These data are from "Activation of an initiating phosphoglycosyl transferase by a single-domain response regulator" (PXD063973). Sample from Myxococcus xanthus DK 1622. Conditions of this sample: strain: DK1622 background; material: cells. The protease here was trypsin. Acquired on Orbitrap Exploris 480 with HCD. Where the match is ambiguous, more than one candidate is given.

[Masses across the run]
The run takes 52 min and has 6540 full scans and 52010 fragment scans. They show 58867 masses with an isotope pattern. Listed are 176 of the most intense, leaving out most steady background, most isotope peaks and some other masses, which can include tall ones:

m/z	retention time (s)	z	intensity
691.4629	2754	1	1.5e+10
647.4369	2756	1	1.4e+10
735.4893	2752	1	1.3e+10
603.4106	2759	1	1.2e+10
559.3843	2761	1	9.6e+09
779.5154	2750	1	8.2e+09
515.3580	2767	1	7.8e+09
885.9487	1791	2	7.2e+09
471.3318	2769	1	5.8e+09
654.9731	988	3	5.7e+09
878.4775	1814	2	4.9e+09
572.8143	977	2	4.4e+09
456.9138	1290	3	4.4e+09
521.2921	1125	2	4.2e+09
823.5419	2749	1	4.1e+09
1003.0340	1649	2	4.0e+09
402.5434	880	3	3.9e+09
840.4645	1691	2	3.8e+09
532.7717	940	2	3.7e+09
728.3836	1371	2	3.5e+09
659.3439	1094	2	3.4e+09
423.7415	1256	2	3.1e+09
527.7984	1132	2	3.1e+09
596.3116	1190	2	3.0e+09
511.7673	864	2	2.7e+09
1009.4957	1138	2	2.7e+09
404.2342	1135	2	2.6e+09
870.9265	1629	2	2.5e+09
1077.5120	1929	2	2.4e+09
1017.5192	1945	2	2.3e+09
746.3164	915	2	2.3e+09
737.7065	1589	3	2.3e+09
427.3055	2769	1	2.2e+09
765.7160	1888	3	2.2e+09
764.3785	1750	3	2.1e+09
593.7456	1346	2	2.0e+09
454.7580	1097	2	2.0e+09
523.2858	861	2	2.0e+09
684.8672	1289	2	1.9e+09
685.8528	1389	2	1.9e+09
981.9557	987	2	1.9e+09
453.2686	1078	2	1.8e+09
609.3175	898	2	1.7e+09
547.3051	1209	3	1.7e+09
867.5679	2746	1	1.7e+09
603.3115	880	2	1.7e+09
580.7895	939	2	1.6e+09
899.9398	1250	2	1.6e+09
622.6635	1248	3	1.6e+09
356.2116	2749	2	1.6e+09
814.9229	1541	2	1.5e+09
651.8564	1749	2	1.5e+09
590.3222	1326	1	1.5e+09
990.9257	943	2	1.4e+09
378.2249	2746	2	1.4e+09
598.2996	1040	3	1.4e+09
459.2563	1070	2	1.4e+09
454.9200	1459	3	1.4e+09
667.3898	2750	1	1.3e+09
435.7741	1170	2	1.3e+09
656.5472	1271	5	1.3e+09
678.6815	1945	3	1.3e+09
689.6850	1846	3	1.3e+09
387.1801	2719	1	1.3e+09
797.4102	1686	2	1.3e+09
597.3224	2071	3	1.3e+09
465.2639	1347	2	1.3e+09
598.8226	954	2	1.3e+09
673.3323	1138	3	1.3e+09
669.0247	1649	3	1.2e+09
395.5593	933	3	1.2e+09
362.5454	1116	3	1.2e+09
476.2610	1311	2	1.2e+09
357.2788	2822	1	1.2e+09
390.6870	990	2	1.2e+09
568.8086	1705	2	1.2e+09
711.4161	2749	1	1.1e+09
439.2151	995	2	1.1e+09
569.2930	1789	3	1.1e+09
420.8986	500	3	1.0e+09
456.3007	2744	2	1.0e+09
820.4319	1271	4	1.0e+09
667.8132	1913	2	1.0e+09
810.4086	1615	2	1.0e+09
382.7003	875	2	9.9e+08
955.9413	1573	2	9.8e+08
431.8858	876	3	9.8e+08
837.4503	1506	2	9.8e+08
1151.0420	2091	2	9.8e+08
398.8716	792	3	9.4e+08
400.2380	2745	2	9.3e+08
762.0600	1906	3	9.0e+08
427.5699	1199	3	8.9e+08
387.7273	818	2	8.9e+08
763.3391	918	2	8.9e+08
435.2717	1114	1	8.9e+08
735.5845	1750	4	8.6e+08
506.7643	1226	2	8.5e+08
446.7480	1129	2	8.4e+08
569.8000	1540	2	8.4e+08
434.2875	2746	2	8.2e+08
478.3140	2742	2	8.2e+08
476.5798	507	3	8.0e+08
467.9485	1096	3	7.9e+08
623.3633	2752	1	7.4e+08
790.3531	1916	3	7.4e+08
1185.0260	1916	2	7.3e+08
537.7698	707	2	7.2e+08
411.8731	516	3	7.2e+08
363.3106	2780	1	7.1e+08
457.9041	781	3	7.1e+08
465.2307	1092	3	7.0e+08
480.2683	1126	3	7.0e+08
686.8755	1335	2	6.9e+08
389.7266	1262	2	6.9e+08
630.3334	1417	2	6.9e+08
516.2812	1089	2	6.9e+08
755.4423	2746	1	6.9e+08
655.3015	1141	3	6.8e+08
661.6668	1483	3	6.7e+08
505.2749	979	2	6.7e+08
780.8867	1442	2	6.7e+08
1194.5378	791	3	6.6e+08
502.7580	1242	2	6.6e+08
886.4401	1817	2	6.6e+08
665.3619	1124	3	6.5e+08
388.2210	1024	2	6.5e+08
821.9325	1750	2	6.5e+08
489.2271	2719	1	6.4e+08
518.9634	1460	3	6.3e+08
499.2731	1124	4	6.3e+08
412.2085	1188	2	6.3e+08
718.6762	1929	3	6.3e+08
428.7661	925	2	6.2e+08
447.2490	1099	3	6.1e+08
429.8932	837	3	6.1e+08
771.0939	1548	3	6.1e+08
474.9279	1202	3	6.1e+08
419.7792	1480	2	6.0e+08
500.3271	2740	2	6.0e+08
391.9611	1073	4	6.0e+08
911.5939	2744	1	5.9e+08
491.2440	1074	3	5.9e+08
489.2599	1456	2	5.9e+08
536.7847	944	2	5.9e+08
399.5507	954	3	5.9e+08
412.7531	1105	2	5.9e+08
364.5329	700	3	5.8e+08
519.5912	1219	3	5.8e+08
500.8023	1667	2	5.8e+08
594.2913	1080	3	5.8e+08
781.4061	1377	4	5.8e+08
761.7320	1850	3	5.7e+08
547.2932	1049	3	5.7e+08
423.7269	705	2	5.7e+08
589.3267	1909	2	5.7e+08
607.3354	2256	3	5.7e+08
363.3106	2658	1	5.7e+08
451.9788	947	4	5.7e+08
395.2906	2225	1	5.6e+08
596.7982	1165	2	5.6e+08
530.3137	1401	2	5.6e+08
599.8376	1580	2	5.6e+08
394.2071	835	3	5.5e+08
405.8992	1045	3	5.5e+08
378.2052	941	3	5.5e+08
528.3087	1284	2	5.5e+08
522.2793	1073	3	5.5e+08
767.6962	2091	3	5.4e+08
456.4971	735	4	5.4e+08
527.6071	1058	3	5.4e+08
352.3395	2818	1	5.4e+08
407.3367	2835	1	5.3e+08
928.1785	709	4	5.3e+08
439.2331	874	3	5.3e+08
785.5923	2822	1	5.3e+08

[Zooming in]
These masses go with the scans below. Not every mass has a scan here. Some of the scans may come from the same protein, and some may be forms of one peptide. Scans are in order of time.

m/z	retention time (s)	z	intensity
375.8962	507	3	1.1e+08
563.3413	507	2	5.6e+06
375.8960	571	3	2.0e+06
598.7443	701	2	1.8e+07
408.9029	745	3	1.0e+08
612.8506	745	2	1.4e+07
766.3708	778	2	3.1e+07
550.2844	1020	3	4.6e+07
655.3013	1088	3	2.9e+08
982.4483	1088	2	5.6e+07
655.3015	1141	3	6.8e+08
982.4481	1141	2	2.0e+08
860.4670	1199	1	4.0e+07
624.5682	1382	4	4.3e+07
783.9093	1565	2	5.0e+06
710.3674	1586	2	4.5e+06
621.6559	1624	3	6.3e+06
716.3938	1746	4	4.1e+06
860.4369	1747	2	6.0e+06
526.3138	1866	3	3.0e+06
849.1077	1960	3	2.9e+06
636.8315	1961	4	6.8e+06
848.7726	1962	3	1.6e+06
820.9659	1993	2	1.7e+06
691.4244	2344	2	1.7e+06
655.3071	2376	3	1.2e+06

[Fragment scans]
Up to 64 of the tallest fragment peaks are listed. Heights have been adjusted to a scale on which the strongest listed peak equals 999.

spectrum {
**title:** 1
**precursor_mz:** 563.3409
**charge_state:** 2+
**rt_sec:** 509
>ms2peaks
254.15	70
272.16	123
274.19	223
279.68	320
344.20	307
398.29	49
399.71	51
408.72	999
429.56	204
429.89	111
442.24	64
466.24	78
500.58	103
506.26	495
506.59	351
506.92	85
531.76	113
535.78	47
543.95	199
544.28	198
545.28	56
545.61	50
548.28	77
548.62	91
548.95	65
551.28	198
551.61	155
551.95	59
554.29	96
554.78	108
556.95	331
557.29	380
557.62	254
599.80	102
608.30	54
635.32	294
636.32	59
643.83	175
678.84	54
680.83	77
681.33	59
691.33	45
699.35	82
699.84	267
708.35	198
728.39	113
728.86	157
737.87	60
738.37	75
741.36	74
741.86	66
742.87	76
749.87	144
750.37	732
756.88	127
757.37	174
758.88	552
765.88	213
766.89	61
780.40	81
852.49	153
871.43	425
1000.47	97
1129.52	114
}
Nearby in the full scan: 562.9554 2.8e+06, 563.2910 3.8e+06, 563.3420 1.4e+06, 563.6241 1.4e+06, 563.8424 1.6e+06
Ion assignments:
274.19 y2
398.29 b3
728.39 y6
852.49 b7
First choice: LKRPVEEVR
Chance of being right: 85%
Further peaks fit a co-eluting peptide: GLTEAQRDEEVQRR/3 at m/z 562.96, with b3 272.16, b8 871.43, b9 1000.47, b10 1129.52

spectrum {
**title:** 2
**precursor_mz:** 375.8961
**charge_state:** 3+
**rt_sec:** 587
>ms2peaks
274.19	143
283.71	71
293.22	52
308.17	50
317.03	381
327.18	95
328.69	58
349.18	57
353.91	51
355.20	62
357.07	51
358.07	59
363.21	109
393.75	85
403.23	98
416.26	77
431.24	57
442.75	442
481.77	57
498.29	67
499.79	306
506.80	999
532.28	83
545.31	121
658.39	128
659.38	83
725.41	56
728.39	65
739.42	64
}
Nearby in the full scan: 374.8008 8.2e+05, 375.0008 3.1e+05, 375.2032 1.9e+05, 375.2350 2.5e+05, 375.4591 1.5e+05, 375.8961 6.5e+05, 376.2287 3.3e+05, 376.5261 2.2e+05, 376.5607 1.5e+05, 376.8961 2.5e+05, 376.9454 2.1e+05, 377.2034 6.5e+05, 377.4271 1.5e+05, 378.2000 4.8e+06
Ion assignments:
274.19 y2
403.23 y3
442.75 y7(2+)
498.29 y8-NH3(2+)
506.80 y8(2+)
532.28 y4
728.39 y6
First choice: LKRPVEEVR
Chance of being right: 99%

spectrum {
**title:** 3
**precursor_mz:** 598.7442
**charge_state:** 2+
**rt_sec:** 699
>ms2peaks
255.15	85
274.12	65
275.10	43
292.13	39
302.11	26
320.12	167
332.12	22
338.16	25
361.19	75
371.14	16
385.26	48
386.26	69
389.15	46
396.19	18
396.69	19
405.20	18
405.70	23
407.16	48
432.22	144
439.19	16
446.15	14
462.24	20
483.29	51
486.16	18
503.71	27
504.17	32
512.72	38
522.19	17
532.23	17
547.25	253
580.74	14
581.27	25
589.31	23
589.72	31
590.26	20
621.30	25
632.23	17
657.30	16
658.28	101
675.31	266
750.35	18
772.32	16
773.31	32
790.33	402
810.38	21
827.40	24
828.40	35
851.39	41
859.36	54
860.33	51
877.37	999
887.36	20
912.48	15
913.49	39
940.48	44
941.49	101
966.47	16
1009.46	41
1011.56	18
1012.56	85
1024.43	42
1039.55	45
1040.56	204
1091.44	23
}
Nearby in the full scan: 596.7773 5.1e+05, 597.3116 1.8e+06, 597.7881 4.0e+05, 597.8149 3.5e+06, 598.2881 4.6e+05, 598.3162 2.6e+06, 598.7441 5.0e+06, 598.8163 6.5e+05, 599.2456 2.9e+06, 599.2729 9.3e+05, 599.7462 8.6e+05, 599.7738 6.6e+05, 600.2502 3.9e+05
Ion assignments:
292.13 a3
302.11 b3-H2O
320.12 b3
338.16 y6(2+)
361.19 y3
389.15 b4-H2O
407.16 b4
432.22 y4
439.19 y8(2+)
446.15 int. SDQD
503.71 y9-H2O(2+)
504.17 b5-H2O
512.72 y9(2+)
522.19 b5
532.23 y10-H2O(2+)
547.25 y5
632.23 b6-H2O
657.30 y6-H2O
658.28 y6-NH3
675.31 y6
772.32 y7-H2O
773.31 y7-NH3
790.33 y7
859.36 y8-H2O
860.33 y8-NH3
877.37 y8
1024.43 y9
First choice: DGFSDQDADAR
Chance of being right: 99%

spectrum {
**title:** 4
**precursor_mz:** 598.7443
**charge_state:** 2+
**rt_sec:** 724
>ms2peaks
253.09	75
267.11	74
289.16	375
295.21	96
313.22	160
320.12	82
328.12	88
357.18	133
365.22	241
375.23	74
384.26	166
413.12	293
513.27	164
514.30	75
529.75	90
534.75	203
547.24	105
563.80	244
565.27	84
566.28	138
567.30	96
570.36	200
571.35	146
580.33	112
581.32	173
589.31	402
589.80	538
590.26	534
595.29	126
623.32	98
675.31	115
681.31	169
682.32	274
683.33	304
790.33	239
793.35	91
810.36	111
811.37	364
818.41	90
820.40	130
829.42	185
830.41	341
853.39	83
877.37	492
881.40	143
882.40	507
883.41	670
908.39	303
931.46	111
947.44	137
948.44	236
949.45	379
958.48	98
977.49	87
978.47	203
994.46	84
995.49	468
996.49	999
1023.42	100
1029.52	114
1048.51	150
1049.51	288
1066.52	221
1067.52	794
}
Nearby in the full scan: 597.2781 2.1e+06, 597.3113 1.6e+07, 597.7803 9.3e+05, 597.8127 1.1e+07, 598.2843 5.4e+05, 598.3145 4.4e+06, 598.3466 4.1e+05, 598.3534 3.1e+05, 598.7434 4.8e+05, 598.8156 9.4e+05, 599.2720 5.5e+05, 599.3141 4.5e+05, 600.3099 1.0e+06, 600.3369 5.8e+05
Same precursor as scan 3 and at about the same time. The peaks in common include scan 3's b3, y5, y6, y7 and y8.
Ion assignments:
320.12 b3
547.24 y5
675.31 y6
790.33 y7
877.37 y8
First choice: DGFSDQDADAR
Chance of being right: 90%
Further peaks fit a co-eluting peptide: KALAESGGDFAK/2 at m/z 597.31, with b3 313.22, b4 384.26, y8 810.36, y9 881.40

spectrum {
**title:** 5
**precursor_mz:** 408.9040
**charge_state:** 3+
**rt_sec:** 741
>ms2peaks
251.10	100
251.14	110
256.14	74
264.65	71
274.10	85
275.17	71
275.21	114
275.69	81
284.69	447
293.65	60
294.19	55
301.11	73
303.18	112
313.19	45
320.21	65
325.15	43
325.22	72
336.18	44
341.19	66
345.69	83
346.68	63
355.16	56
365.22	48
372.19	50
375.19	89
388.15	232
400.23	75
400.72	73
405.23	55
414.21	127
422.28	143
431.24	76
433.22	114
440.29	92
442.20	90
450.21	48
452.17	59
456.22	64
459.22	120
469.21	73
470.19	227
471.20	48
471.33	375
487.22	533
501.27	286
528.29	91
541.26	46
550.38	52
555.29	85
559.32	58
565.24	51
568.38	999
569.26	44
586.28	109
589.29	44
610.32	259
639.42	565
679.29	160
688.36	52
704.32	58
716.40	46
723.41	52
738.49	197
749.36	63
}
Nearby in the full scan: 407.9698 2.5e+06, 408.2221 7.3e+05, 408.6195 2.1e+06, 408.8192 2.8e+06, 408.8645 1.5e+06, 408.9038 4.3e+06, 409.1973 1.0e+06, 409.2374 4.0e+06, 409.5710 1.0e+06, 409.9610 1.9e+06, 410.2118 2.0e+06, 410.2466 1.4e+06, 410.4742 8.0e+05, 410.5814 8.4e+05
Ion assignments:
274.10 b3
275.21 y2
284.69 y5(2+)
301.11 int. GEN
313.19 int. NVV
320.21 y6(2+)
325.22 int. PVK
365.22 int. VAPP
388.15 b4
422.28 int. PPVK
459.22 a5
469.21 b5-H2O
470.19 b5-NH3
471.33 y4
487.22 b5
568.38 y5
569.26 b6-NH3
586.28 b6
639.42 y6
738.49 y7
First choice: SGENVVAPPVKK
Chance of being right: 99%

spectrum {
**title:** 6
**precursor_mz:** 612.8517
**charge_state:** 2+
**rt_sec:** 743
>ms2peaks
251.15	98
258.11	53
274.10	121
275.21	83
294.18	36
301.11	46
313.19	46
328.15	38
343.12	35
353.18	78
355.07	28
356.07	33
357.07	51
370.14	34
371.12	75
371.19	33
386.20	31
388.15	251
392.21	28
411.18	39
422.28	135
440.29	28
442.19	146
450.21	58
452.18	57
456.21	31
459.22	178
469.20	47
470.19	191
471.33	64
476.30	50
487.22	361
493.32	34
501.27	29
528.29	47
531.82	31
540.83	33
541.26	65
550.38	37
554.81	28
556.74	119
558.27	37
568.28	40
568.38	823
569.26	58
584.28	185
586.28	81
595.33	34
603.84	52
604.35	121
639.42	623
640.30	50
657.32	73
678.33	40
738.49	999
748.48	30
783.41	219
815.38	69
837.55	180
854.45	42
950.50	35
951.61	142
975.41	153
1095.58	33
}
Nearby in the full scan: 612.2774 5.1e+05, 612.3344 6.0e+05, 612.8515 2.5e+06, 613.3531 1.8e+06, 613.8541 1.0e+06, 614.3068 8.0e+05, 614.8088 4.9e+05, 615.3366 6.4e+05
The same neutral mass as scan 5, in a different charge state and at about the same time. Shared peaks include that scan's b4, b5, b6, y2, y4, y5, y6 and y7.
Ion assignments:
274.10 b3
275.21 y2
294.18 int. PPV
301.11 int. GEN
313.19 int. NVV
370.14 b4-H2O
371.12 b4-NH3
388.15 b4
422.28 int. PPVK
459.22 a5
469.20 b5-H2O
470.19 b5-NH3
471.33 y4
476.30 y9(2+)
487.22 b5
531.82 y10-H2O(2+)
540.83 y10(2+)
568.28 b6-H2O
568.38 y5
569.26 b6-NH3
586.28 b6
639.42 y6
640.30 b7-NH3
657.32 b7
738.49 y7
837.55 y8
950.50 b10
951.61 y9
First choice: SGENVVAPPVKK
Chance of being right: 99%

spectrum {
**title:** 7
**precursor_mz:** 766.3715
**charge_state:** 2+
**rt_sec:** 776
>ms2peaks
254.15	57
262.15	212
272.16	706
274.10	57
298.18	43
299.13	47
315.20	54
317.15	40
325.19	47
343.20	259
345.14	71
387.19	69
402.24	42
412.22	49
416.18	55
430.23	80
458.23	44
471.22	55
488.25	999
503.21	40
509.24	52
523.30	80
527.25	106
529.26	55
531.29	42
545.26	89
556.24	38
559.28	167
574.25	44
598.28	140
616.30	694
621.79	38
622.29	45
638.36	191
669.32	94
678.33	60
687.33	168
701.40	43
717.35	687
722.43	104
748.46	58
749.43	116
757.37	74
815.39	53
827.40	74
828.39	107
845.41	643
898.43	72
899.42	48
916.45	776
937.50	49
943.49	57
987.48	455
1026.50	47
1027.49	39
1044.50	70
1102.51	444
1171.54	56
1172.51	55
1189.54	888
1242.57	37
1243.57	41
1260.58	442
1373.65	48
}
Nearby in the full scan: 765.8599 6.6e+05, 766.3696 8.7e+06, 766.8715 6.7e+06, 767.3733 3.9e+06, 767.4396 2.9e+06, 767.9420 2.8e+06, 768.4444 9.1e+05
Ion assignments:
254.15 b3-H2O
262.15 y2
272.16 b3
274.10 int. ASD
315.20 a4
325.19 b4-H2O
343.20 b4
345.14 int. ASDA
387.19 int. LASD
412.22 b5-H2O
430.23 b5
471.22 y4-NH3
488.25 y4
527.25 b6-H2O
545.26 b6
559.28 y5
598.28 b7-H2O
621.79 y13-H2O(2+)
622.29 y13-H2O(2+) iso1
669.32 b8-H2O
678.33 y14-H2O(2+)
687.33 b8
717.35 y7
757.37 p-H2O(2+)
815.39 b9
827.40 y8-H2O
828.39 y8-NH3
845.41 y8
898.43 b10-H2O
987.48 y10
1044.50 b12
1102.51 y11
1171.54 y12-H2O
1172.51 y12-NH3
1189.54 y12
1242.57 y13-H2O
1243.57 y13-H2O iso1
1260.58 y13
First choice: SALASDAAQTGAPESR
Chance of being right: 99%

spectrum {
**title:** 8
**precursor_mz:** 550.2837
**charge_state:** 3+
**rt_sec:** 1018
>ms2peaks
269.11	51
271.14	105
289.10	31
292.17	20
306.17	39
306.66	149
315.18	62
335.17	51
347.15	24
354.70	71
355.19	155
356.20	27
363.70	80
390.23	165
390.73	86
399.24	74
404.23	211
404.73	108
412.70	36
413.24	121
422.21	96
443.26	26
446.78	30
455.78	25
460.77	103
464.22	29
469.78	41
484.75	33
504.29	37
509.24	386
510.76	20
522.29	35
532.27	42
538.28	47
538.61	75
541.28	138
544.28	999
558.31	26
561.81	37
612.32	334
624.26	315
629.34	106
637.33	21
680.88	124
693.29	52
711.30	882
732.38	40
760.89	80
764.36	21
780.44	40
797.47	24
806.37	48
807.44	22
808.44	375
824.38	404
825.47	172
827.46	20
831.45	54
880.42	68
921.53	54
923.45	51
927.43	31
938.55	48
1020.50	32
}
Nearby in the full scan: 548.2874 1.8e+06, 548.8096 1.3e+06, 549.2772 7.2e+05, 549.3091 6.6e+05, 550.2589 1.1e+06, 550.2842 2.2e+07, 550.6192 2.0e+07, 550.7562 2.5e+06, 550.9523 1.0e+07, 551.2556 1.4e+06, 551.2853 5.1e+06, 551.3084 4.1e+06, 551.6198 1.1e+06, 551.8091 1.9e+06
Ion assignments:
510.76 y10(2+)
544.28 p-H2O(3+)
637.33 y6
923.45 y9
1020.50 y10
First choice: AMALLEPGTQNFKASA
Chance of being right: 30%

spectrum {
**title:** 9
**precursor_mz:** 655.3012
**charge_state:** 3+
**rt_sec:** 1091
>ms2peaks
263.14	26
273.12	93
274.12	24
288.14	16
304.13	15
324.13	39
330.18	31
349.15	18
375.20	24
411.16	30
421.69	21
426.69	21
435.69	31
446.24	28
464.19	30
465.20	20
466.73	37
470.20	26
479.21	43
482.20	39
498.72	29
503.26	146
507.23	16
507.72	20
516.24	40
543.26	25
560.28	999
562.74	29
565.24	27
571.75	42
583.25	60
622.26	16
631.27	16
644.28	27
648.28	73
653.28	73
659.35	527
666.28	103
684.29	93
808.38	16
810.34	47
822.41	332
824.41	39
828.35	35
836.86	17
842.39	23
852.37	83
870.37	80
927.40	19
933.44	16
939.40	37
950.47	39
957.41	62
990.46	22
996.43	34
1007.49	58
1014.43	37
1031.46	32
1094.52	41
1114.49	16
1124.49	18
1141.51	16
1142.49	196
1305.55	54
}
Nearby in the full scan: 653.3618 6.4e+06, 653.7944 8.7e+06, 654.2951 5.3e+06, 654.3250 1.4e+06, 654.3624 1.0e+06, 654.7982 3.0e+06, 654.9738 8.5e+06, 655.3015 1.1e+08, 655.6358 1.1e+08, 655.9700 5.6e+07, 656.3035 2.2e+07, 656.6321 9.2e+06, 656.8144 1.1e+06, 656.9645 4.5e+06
Ion assignments:
263.14 int. YV
273.12 int. SGQ
274.12 int. WS
288.14 int. TW
330.18 y7(2+)
349.15 int. GQY
375.20 y3
426.69 b8-NH3(2+)
446.24 y4
464.19 b5-NH3
466.73 y9-H2O(2+)
470.20 b9-NH3(2+)
498.72 b10-NH3(2+)
503.26 y5
507.23 b10(2+)
543.26 y6-NH3
560.28 y6
562.74 b11-NH3(2+)
565.24 b6-NH3
644.28 b12-NH3(2+)
659.35 y7
666.28 b7-NH3
822.41 y8
852.37 b8-NH3
933.44 y9-NH3
939.40 b9-NH3
950.47 y9
990.46 y10-NH3
996.43 b10-NH3
1007.49 y10
1094.52 y11
1124.49 b11-NH3
1141.51 b11
First choice: NAHSATTWSGQYVGGAEAR selected as M+1
Chance of being right: 90%

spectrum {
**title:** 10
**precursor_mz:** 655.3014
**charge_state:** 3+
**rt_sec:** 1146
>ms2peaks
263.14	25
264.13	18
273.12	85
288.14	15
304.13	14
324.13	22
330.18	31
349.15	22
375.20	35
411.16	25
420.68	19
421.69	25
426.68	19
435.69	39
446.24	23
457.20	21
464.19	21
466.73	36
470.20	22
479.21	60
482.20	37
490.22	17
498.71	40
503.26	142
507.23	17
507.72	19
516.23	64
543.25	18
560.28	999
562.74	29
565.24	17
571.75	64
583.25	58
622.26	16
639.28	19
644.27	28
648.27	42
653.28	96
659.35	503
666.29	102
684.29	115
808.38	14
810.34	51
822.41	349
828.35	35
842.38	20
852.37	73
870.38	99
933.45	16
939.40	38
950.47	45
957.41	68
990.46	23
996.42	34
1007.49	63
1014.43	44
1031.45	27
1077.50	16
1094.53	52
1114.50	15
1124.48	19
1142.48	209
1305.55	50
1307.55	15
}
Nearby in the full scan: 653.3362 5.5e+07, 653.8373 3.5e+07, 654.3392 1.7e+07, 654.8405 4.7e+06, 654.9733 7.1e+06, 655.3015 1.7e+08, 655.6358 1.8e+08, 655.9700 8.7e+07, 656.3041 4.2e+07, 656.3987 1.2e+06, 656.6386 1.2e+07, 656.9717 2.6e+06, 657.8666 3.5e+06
Ion assignments:
263.14 int. YV
273.12 int. SGQ
288.14 int. TW
330.18 y7(2+)
349.15 int. GQY
375.20 y3
426.68 b8-NH3(2+)
446.24 y4
464.19 b5-NH3
466.73 y9-H2O(2+)
470.20 b9-NH3(2+)
498.71 b10-NH3(2+)
503.26 y5
507.23 b10(2+)
543.25 y6-NH3
560.28 y6
562.74 b11-NH3(2+)
565.24 b6-NH3
644.27 b12-NH3(2+)
659.35 y7
666.29 b7-NH3
822.41 y8
852.37 b8-NH3
933.45 y9-NH3
939.40 b9-NH3
950.47 y9
990.46 y10-NH3
996.42 b10-NH3
1007.49 y10
1077.50 y11-NH3
1094.53 y11
1124.48 b11-NH3
First choice: NAHSATTWSGQYVGGAEAR selected as M+1
Chance of being right: 90%

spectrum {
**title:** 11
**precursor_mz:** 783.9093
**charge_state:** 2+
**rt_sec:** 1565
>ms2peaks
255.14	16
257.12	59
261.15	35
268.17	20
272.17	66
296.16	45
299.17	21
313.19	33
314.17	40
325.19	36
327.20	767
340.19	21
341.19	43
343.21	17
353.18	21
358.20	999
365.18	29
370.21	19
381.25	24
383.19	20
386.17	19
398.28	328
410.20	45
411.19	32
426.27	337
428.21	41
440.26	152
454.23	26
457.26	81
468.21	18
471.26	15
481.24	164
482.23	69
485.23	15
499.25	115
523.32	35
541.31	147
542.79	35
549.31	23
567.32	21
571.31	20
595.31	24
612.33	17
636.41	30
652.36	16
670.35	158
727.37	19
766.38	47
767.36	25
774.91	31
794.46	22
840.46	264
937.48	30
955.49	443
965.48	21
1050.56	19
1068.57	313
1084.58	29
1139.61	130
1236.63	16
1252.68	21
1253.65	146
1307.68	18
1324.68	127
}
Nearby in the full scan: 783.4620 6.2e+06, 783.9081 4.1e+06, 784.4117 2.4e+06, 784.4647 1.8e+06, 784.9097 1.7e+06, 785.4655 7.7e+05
Ion assignments:
255.14 y2-NH3
257.12 int. ANA
272.17 y2
296.16 b3-H2O
299.17 int. IAN
314.17 b3
343.21 y3
370.21 int. IANA
410.20 b4-H2O
411.19 b4-NH3
428.21 b4
440.26 y4
471.26 a5
481.24 b5-H2O
482.23 b5-NH3
499.25 b5
541.31 y5
595.31 b6-NH3
612.33 b6
670.35 y6
727.37 b7
767.36 b8-NH3
774.91 p-H2O(2+)
840.46 y8
955.49 y9
1050.56 y10-H2O
1068.57 y10
1139.61 y11
1236.63 y12-NH3
1253.65 y12
1324.68 y13
First choice: EIANALDGLETPAPR
Chance of being right: 99%

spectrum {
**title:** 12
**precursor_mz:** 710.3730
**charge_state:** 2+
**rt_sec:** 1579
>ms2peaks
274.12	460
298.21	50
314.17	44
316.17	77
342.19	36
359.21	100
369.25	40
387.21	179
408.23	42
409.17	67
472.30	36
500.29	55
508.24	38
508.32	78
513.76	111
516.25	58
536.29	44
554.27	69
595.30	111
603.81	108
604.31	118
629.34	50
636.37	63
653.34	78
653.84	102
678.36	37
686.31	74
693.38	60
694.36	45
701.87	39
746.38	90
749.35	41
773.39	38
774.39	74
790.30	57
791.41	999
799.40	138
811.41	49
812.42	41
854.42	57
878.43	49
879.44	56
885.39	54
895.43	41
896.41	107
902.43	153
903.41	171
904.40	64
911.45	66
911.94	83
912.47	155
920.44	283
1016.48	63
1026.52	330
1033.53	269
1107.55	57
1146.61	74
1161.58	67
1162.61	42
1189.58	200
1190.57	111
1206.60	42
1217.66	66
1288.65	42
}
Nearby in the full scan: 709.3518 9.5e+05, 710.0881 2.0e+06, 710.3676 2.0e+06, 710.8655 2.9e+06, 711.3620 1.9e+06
Ion assignments:
274.12 b3
298.21 int. ALL
316.17 int. MAL
359.21 a4
387.21 b4
408.23 y3
472.30 a5
500.29 b5
536.29 y4
629.34 b6
694.36 y6
701.87 p-NH3(2+)
773.39 y7-H2O
774.39 y7-NH3
791.41 y7
902.43 y8-H2O
903.41 y8-NH3
920.44 y8
1033.53 y9
1146.61 y10
1217.66 y11
First choice: AMALLEPGTQNFK
Chance of being right: 90%

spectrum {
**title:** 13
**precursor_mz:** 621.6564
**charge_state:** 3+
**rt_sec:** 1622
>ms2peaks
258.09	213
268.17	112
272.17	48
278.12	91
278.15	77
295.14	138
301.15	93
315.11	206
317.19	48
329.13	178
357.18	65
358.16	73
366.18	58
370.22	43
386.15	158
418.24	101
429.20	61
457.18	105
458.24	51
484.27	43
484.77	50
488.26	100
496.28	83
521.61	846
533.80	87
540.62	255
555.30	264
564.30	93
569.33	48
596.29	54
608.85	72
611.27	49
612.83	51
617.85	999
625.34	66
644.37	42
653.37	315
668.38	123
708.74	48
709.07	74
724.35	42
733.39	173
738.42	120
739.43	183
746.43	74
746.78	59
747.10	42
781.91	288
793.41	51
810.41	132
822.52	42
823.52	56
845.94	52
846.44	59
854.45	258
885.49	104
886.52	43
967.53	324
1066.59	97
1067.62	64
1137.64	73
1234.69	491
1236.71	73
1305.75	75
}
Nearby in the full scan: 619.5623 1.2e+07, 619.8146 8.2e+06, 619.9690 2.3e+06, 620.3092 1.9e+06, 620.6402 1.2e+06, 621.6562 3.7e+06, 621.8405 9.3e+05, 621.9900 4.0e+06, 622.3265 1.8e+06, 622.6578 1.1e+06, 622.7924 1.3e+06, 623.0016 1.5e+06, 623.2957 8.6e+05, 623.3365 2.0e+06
Ion assignments:
258.09 int. PC[Carbamidomethyl]
268.17 int. PAV
278.15 y5(2+)
301.15 b4
315.11 int. GPC[Carbamidomethyl]
317.19 y3
329.13 int. PC[Carbamidomethyl]A
370.22 y7(2+)
386.15 int. AGPC[Carbamidomethyl]
418.24 y4
484.27 y9(2+)
484.77 y9(2+) iso1
496.28 int. PAVLD
533.80 y10(2+)
540.62 y16(3+)
555.30 y5
564.30 y17(3+)
569.33 y11(2+)
608.85 y12-H2O(2+)
611.27 b7-H2O
617.85 y12(2+)
644.37 y13-H2O(2+)
653.37 y13(2+)
668.38 y6
733.39 y14(2+)
739.43 y7
781.91 y15(2+)
810.41 y16(2+)
845.94 y17(2+)
846.44 y17(2+) iso1
854.45 y8
967.53 y9
1066.59 y10
1137.64 y11
1234.69 y12
1305.75 y13
First choice: ATAGPC[Carbamidomethyl]APAVLDALHTAAR
Chance of being right: 99%

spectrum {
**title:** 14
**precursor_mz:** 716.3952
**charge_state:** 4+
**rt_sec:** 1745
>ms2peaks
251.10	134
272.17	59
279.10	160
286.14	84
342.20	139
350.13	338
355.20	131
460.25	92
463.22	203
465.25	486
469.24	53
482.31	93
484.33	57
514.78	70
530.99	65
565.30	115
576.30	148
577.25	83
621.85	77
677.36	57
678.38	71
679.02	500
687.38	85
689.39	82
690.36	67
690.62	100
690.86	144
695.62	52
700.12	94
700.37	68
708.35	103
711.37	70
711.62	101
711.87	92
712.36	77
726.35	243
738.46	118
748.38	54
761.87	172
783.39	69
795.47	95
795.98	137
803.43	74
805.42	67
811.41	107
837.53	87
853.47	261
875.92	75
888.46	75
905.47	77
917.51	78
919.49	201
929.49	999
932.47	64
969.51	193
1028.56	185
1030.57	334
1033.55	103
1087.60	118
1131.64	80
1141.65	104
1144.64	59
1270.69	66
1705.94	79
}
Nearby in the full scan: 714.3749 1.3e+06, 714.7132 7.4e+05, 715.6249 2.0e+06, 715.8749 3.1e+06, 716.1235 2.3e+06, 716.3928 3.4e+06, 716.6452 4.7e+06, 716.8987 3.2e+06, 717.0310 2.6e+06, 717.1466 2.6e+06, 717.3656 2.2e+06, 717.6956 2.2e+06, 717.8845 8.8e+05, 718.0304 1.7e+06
Ion assignments:
342.20 b3
350.13 int. DYA
355.20 int. PEK
463.22 int. IDYA
465.25 y8(2+)
469.24 int. NPEK
514.78 y9(2+)
565.30 int. PPQIE
576.30 b5
677.36 int. PEKPPQ
678.38 int. PPQIEI
687.38 y18(3+)
689.39 b6
803.43 b7
853.47 y15(2+)
917.51 y16(2+)
929.49 y8
1028.56 y9
1030.57 y18(2+)
1087.60 y19(2+)
1141.65 y10
1270.69 y11
1705.94 y15
First choice: IIDYALNPEKPPQIEIVPDEELKAK
Chance of being right: 45%
Next best: IIDYALNPEKPPQLEIVPDEELKAK 45%

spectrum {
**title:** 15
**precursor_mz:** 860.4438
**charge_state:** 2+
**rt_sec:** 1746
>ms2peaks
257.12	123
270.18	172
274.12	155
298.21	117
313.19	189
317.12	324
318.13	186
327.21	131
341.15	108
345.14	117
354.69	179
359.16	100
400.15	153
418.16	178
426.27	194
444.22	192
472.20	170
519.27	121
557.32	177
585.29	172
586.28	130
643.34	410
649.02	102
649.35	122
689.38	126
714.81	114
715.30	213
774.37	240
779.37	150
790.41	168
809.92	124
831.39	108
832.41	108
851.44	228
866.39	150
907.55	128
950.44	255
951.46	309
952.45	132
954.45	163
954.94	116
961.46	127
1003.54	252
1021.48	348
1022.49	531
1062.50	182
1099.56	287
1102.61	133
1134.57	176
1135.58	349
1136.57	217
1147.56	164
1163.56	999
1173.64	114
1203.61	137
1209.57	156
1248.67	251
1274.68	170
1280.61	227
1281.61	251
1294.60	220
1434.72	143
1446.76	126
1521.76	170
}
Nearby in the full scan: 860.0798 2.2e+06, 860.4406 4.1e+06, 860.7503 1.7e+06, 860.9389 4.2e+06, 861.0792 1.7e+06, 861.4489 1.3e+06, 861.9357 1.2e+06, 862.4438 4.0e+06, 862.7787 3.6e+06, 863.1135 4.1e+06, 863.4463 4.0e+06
Ion assignments:
318.13 y2-NH3
472.20 b5
519.27 y4
585.29 b6
689.38 y6
790.41 y7
950.44 y8
1021.48 y9
1022.49 y9 iso1
1134.57 y10
1135.58 y10 iso1
First choice: TPSGELLAC[Carbamidomethyl]TGIALC[Carbamidomethyl]R selected as M+1
Chance of being right: 85%

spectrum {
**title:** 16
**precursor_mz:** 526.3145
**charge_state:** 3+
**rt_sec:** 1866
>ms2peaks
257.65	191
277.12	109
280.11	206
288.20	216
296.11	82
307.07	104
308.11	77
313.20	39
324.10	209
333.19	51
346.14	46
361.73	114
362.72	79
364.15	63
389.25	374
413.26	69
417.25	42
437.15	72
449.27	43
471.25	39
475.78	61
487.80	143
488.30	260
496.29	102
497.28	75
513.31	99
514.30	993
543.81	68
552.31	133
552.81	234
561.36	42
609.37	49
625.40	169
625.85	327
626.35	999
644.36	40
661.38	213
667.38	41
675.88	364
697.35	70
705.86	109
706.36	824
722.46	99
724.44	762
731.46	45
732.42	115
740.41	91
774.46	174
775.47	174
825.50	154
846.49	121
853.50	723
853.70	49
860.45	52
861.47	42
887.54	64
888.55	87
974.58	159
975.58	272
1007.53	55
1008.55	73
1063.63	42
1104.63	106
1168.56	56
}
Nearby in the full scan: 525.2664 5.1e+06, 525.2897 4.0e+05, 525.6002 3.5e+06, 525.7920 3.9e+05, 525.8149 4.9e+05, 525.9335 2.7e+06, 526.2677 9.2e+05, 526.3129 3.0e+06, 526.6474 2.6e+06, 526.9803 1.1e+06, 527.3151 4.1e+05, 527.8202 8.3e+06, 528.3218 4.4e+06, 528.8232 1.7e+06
Ion assignments:
257.65 y4(2+)
288.20 y2
313.20 b5(2+)
361.73 b6(2+)
362.72 y6(2+)
417.25 y3
475.78 b8(2+)
496.29 y4-H2O
497.28 y4-NH3
514.30 y4
609.37 y5-H2O
625.40 b5
667.38 y11-NH3(2+)
675.88 y11(2+)
722.46 b6
724.44 y6
732.42 y12(2+)
825.50 a7
853.50 b7
1063.63 b9
First choice: LLLREPMPLPELR
Chance of being right: 99%
Further peaks fit a co-eluting peptide: YC[Carbamidomethyl]FESLLNRFPK/3 at m/z 525.27, with b2 324.10, y5 661.38, y6 774.46, y7 887.54, y8 974.58

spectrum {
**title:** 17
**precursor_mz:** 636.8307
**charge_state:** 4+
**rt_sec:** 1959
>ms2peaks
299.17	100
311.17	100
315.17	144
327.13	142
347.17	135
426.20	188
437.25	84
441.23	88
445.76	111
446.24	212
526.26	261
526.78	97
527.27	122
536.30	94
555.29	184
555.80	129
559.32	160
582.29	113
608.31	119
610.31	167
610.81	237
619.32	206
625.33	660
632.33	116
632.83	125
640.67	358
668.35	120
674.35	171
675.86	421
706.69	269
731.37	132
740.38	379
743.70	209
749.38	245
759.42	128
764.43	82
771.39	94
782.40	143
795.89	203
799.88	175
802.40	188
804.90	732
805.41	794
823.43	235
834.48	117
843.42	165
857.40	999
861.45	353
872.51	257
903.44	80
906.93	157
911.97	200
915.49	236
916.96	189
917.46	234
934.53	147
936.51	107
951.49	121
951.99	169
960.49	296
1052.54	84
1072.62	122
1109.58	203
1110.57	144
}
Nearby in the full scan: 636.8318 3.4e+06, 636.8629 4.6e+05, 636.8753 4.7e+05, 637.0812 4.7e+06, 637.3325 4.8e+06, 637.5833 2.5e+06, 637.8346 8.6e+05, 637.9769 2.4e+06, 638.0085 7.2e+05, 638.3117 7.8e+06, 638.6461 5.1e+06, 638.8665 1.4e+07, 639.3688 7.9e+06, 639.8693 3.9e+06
Ion assignments:
299.17 int. LQG
311.17 int. PNV
315.17 b3
327.13 int. DPN
347.17 y3
426.20 int. DPNV
441.23 int. PTIE
446.24 y4
526.26 b5
526.78 y9(2+)
555.29 y10(2+)
559.32 y5
608.31 y16(3+)
610.31 y11-H2O(2+)
610.81 y11-NH3(2+)
619.32 y11(2+)
625.33 b6
632.33 p-H2O(4+)
640.67 y17(3+)
674.35 y6
675.86 y12(2+)
731.37 y13-H2O(2+)
740.38 y13(2+)
782.40 y21(3+)
795.89 y14-H2O(2+)
802.40 y7
804.90 y14(2+)
805.41 y14(2+) iso1
823.43 b8
861.45 y15(2+)
911.97 y16(2+)
915.49 y8
936.51 b9
951.49 y17-H2O(2+)
951.99 y17-H2O(2+) iso1
960.49 y17(2+)
1052.54 y9
1109.58 y10
First choice: AKDPNVPTIEELQGHLQDIVDGR
Chance of being right: 99%

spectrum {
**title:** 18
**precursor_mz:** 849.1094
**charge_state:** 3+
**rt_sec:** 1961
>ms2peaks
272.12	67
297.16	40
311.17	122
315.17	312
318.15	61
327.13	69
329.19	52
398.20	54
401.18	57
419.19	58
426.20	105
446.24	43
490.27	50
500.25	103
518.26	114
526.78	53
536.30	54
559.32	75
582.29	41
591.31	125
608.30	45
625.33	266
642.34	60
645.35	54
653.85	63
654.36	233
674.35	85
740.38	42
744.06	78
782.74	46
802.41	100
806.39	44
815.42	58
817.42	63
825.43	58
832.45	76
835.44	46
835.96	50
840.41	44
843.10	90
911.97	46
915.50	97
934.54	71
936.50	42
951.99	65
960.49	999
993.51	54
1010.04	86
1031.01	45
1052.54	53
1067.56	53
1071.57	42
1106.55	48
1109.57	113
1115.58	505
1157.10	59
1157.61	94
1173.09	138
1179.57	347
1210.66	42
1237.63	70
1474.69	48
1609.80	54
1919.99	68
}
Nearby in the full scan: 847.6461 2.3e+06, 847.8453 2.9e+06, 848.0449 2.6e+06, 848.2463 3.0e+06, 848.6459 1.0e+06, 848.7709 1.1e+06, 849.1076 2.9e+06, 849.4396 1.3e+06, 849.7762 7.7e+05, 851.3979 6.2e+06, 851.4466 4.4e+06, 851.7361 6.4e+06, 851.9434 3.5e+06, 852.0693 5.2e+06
Ion assignments:
272.12 int. VDG
297.16 b3-H2O
311.17 int. PNV
315.17 b3
327.13 int. DPN
426.20 int. DPNV
446.24 y4
518.26 y9-NH3(2+)
526.78 y9(2+)
559.32 y5
608.30 b6-NH3
625.33 b6
645.35 b12-H2O(2+)
654.36 b12(2+)
674.35 y6
740.38 y13(2+)
744.06 y20(3+)
802.41 y7
806.39 b8-NH3
815.42 b15(2+)
843.10 p-NH3(3+)
911.97 y16(2+)
915.50 y8
936.50 b9
951.99 y17-NH3(2+)
960.49 y17(2+)
993.51 b18(2+)
1010.04 y18(2+)
1052.54 y9
1106.55 y20-H2O(2+)
1109.57 y10
1115.58 y20(2+)
1157.10 b21(2+)
1157.61 b21(2+) iso1
1173.09 y21(2+)
1237.63 y11
1919.99 y17
First choice: AKDPNVPTIEELQGHLQDIVDGR selected as M+1
Chance of being right: 99%

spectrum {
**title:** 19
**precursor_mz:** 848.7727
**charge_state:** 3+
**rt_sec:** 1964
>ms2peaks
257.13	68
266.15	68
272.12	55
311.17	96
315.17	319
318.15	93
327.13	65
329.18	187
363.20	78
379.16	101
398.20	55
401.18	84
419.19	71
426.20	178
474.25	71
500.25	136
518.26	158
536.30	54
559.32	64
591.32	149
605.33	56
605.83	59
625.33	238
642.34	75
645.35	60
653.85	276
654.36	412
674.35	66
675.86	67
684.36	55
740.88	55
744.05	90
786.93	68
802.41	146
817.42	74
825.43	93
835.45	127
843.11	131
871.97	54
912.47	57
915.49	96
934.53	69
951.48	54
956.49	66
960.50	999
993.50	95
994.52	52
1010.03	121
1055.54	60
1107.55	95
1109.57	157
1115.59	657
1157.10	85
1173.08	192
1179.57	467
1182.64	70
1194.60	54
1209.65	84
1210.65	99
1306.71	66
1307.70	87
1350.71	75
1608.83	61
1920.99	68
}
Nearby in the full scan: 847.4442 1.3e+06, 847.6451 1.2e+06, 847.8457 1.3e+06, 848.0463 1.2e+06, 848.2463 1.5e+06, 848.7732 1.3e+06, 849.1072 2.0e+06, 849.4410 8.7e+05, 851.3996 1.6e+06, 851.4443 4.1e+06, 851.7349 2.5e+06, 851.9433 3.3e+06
Same neutral mass as scan 17, at another charge and at about the same time. Recurring here: that scan's b6, y5, y6, y7, y8, y10, y12(2+) and y17(2+).
Ion assignments:
272.12 int. VDG
311.17 int. PNV
315.17 b3
327.13 int. DPN
426.20 int. DPNV
518.26 y9-NH3(2+)
559.32 y5
625.33 b6
645.35 b12-H2O(2+)
674.35 y6
675.86 y12(2+)
744.05 y20(3+)
802.41 y7
843.11 p-NH3(3+)
871.97 b16(2+)
915.49 y8
951.48 y17-H2O(2+)
960.50 y17(2+)
993.50 b18(2+)
1010.03 y18(2+)
1109.57 y10
1115.59 y20(2+)
1157.10 b21(2+)
1173.08 y21(2+)
1194.60 b11
1307.70 b12
1350.71 y12
First choice: AKDPNVPTIEELQGHLQDIVDGR
Chance of being right: 99%

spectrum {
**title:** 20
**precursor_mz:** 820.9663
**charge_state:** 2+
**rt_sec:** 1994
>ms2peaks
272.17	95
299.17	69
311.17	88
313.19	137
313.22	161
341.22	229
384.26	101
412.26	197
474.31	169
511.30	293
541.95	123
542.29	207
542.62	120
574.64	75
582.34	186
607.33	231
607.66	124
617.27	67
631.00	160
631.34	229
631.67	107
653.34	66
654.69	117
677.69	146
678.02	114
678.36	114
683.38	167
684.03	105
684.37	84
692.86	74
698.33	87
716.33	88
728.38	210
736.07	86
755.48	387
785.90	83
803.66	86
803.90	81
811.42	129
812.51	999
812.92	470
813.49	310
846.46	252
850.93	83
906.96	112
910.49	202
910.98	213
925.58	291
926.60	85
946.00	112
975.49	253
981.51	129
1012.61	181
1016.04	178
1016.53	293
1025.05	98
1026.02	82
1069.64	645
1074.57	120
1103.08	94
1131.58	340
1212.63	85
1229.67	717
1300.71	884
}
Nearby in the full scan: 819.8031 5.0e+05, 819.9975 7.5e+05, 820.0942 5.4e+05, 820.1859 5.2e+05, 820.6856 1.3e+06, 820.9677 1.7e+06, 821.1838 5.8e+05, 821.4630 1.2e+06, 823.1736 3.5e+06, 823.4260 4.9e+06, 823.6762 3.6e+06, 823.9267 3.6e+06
Ion assignments:
313.22 a4
341.22 b4
384.26 a5
412.26 b5
474.31 y4
698.33 b8-H2O
716.33 b8
755.48 y7
811.42 b9-H2O
812.51 y8
925.58 y9
1012.61 y10
1069.64 y11
1212.63 y12-NH3
1229.67 y12
1300.71 y13
First choice: AGLVAC[Carbamidomethyl]GSIGPALSVLR
Chance of being right: 90%

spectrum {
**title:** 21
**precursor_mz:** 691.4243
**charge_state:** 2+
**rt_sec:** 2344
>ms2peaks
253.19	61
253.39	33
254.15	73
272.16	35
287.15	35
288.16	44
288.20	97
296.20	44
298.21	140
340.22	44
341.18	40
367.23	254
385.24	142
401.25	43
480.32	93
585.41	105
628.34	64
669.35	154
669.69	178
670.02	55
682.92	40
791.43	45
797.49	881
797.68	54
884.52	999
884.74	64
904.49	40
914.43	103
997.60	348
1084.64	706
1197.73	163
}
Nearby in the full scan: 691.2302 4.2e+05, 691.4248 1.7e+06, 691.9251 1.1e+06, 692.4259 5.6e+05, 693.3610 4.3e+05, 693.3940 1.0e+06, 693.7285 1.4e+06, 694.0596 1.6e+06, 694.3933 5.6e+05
Ion assignments:
288.16 int. SLS
288.20 y2
298.21 b3
367.23 b4-H2O
385.24 b4
480.32 b5-H2O
585.41 y5
797.49 y7
884.52 y8
997.60 y9
1084.64 y10
1197.73 y11
First choice: ALLSLSPDLLALR
Chance of being right: 99%

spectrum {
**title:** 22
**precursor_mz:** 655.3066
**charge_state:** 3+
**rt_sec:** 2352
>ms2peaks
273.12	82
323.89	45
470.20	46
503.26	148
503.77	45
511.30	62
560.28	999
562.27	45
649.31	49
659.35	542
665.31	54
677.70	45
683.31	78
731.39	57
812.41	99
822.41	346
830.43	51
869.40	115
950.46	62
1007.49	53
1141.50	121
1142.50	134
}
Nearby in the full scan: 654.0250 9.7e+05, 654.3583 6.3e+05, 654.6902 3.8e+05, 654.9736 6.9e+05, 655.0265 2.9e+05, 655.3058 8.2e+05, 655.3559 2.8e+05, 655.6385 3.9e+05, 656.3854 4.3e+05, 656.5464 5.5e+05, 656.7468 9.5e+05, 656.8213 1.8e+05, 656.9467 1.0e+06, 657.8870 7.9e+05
Ion assignments:
273.12 int. SGQ
470.20 b9-NH3(2+)
503.26 y5
560.28 y6
659.35 y7
665.31 b7-H2O
683.31 b7
822.41 y8
869.40 b8
950.46 y9
1007.49 y10
1141.50 b11
1142.50 b11 iso1
First choice: NAHSATTWSGQYVGGAEAR selected as M+1
Chance of being right: 90%

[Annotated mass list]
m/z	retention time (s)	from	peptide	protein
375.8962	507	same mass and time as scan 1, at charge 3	LKRPVEEVR	Uncharacterized protein (Q1D3Q2)
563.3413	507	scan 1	LKRPVEEVR	Uncharacterized protein (Q1D3Q2)
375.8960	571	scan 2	LKRPVEEVR	Uncharacterized protein (Q1D3Q2)
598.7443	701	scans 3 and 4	DGFSDQDADAR	Uncharacterized protein (Q1D3Q2)
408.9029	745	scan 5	SGENVVAPPVKK	Uncharacterized protein (Q1D3Q2)
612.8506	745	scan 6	SGENVVAPPVKK	Uncharacterized protein (Q1D3Q2)
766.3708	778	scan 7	SALASDAAQTGAPESR	Uncharacterized protein (Q1D3Q2)
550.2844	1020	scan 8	AMALLEPGTQNFKASA (only a guess)	Tetratricopeptide repeat protein (Q1DCE3), if the peptide is right
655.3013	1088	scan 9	NAHSATTWSGQYVGGAEAR selected as M+1	Streptavidin (P22629) of Streptomyces avidinii, a contaminant
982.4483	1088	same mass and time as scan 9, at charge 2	NAHSATTWSGQYVGGAEAR selected as M+1	Streptavidin (P22629) of Streptomyces avidinii, a contaminant
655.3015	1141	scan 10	NAHSATTWSGQYVGGAEAR selected as M+1	Streptavidin (P22629) of Streptomyces avidinii, a contaminant
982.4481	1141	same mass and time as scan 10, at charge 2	NAHSATTWSGQYVGGAEAR selected as M+1	Streptavidin (P22629) of Streptomyces avidinii, a contaminant
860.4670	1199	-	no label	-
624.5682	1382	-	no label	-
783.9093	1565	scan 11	EIANALDGLETPAPR	Tetratricopeptide repeat protein (Q1DCE3)
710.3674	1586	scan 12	AMALLEPGTQNFK	Tetratricopeptide repeat protein (Q1DCE3)
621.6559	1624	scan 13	ATAGPC[Carbamidomethyl]APAVLDALHTAAR	Tetratricopeptide repeat protein (Q1DCE3)
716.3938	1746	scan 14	IIDYALNPEKPPQIEIVPDEELKAK (I or L uncertain)	Uncharacterized protein (Q1D3Q2)
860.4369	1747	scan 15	TPSGELLAC[Carbamidomethyl]TGIALC[Carbamidomethyl]R selected as M+1	Tetratricopeptide repeat protein (Q1DCE3)
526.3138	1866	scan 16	LLLREPMPLPELR	Tetratricopeptide repeat protein (Q1DCE3)
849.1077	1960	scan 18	AKDPNVPTIEELQGHLQDIVDGR selected as M+1	Uncharacterized protein (Q1D3Q2)
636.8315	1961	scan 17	AKDPNVPTIEELQGHLQDIVDGR	Uncharacterized protein (Q1D3Q2)
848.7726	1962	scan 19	AKDPNVPTIEELQGHLQDIVDGR	Uncharacterized protein (Q1D3Q2)
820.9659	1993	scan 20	AGLVAC[Carbamidomethyl]GSIGPALSVLR	Tetratricopeptide repeat protein (Q1DCE3)
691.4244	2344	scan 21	ALLSLSPDLLALR	Tetratricopeptide repeat protein (Q1DCE3)
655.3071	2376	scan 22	NAHSATTWSGQYVGGAEAR selected as M+1	Streptavidin (P22629) of Streptomyces avidinii, a contaminant

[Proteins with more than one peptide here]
- Scans 1, 2, 3, 4, 5, 6, 7, 14, 17, 18 and 19: 6 peptides of Uncharacterized protein (MXAN_4553, Q1D3Q2). These scans cover residues 18-38, 65-110, 120-130 and 133-148 of its 169 residues.
- Scans 11, 12, 13, 15, 16, 20 and 21: 7 peptides of Tetratricopeptide repeat protein (MXAN_1423, Q1DCE3). These scans cover residues 1228-1242, 1263-1278, 1295-1313, 1347-1359, 1365-1377, 1420-1432 and 1447-1463 of its 1491 residues. Scan 8 may belong here too.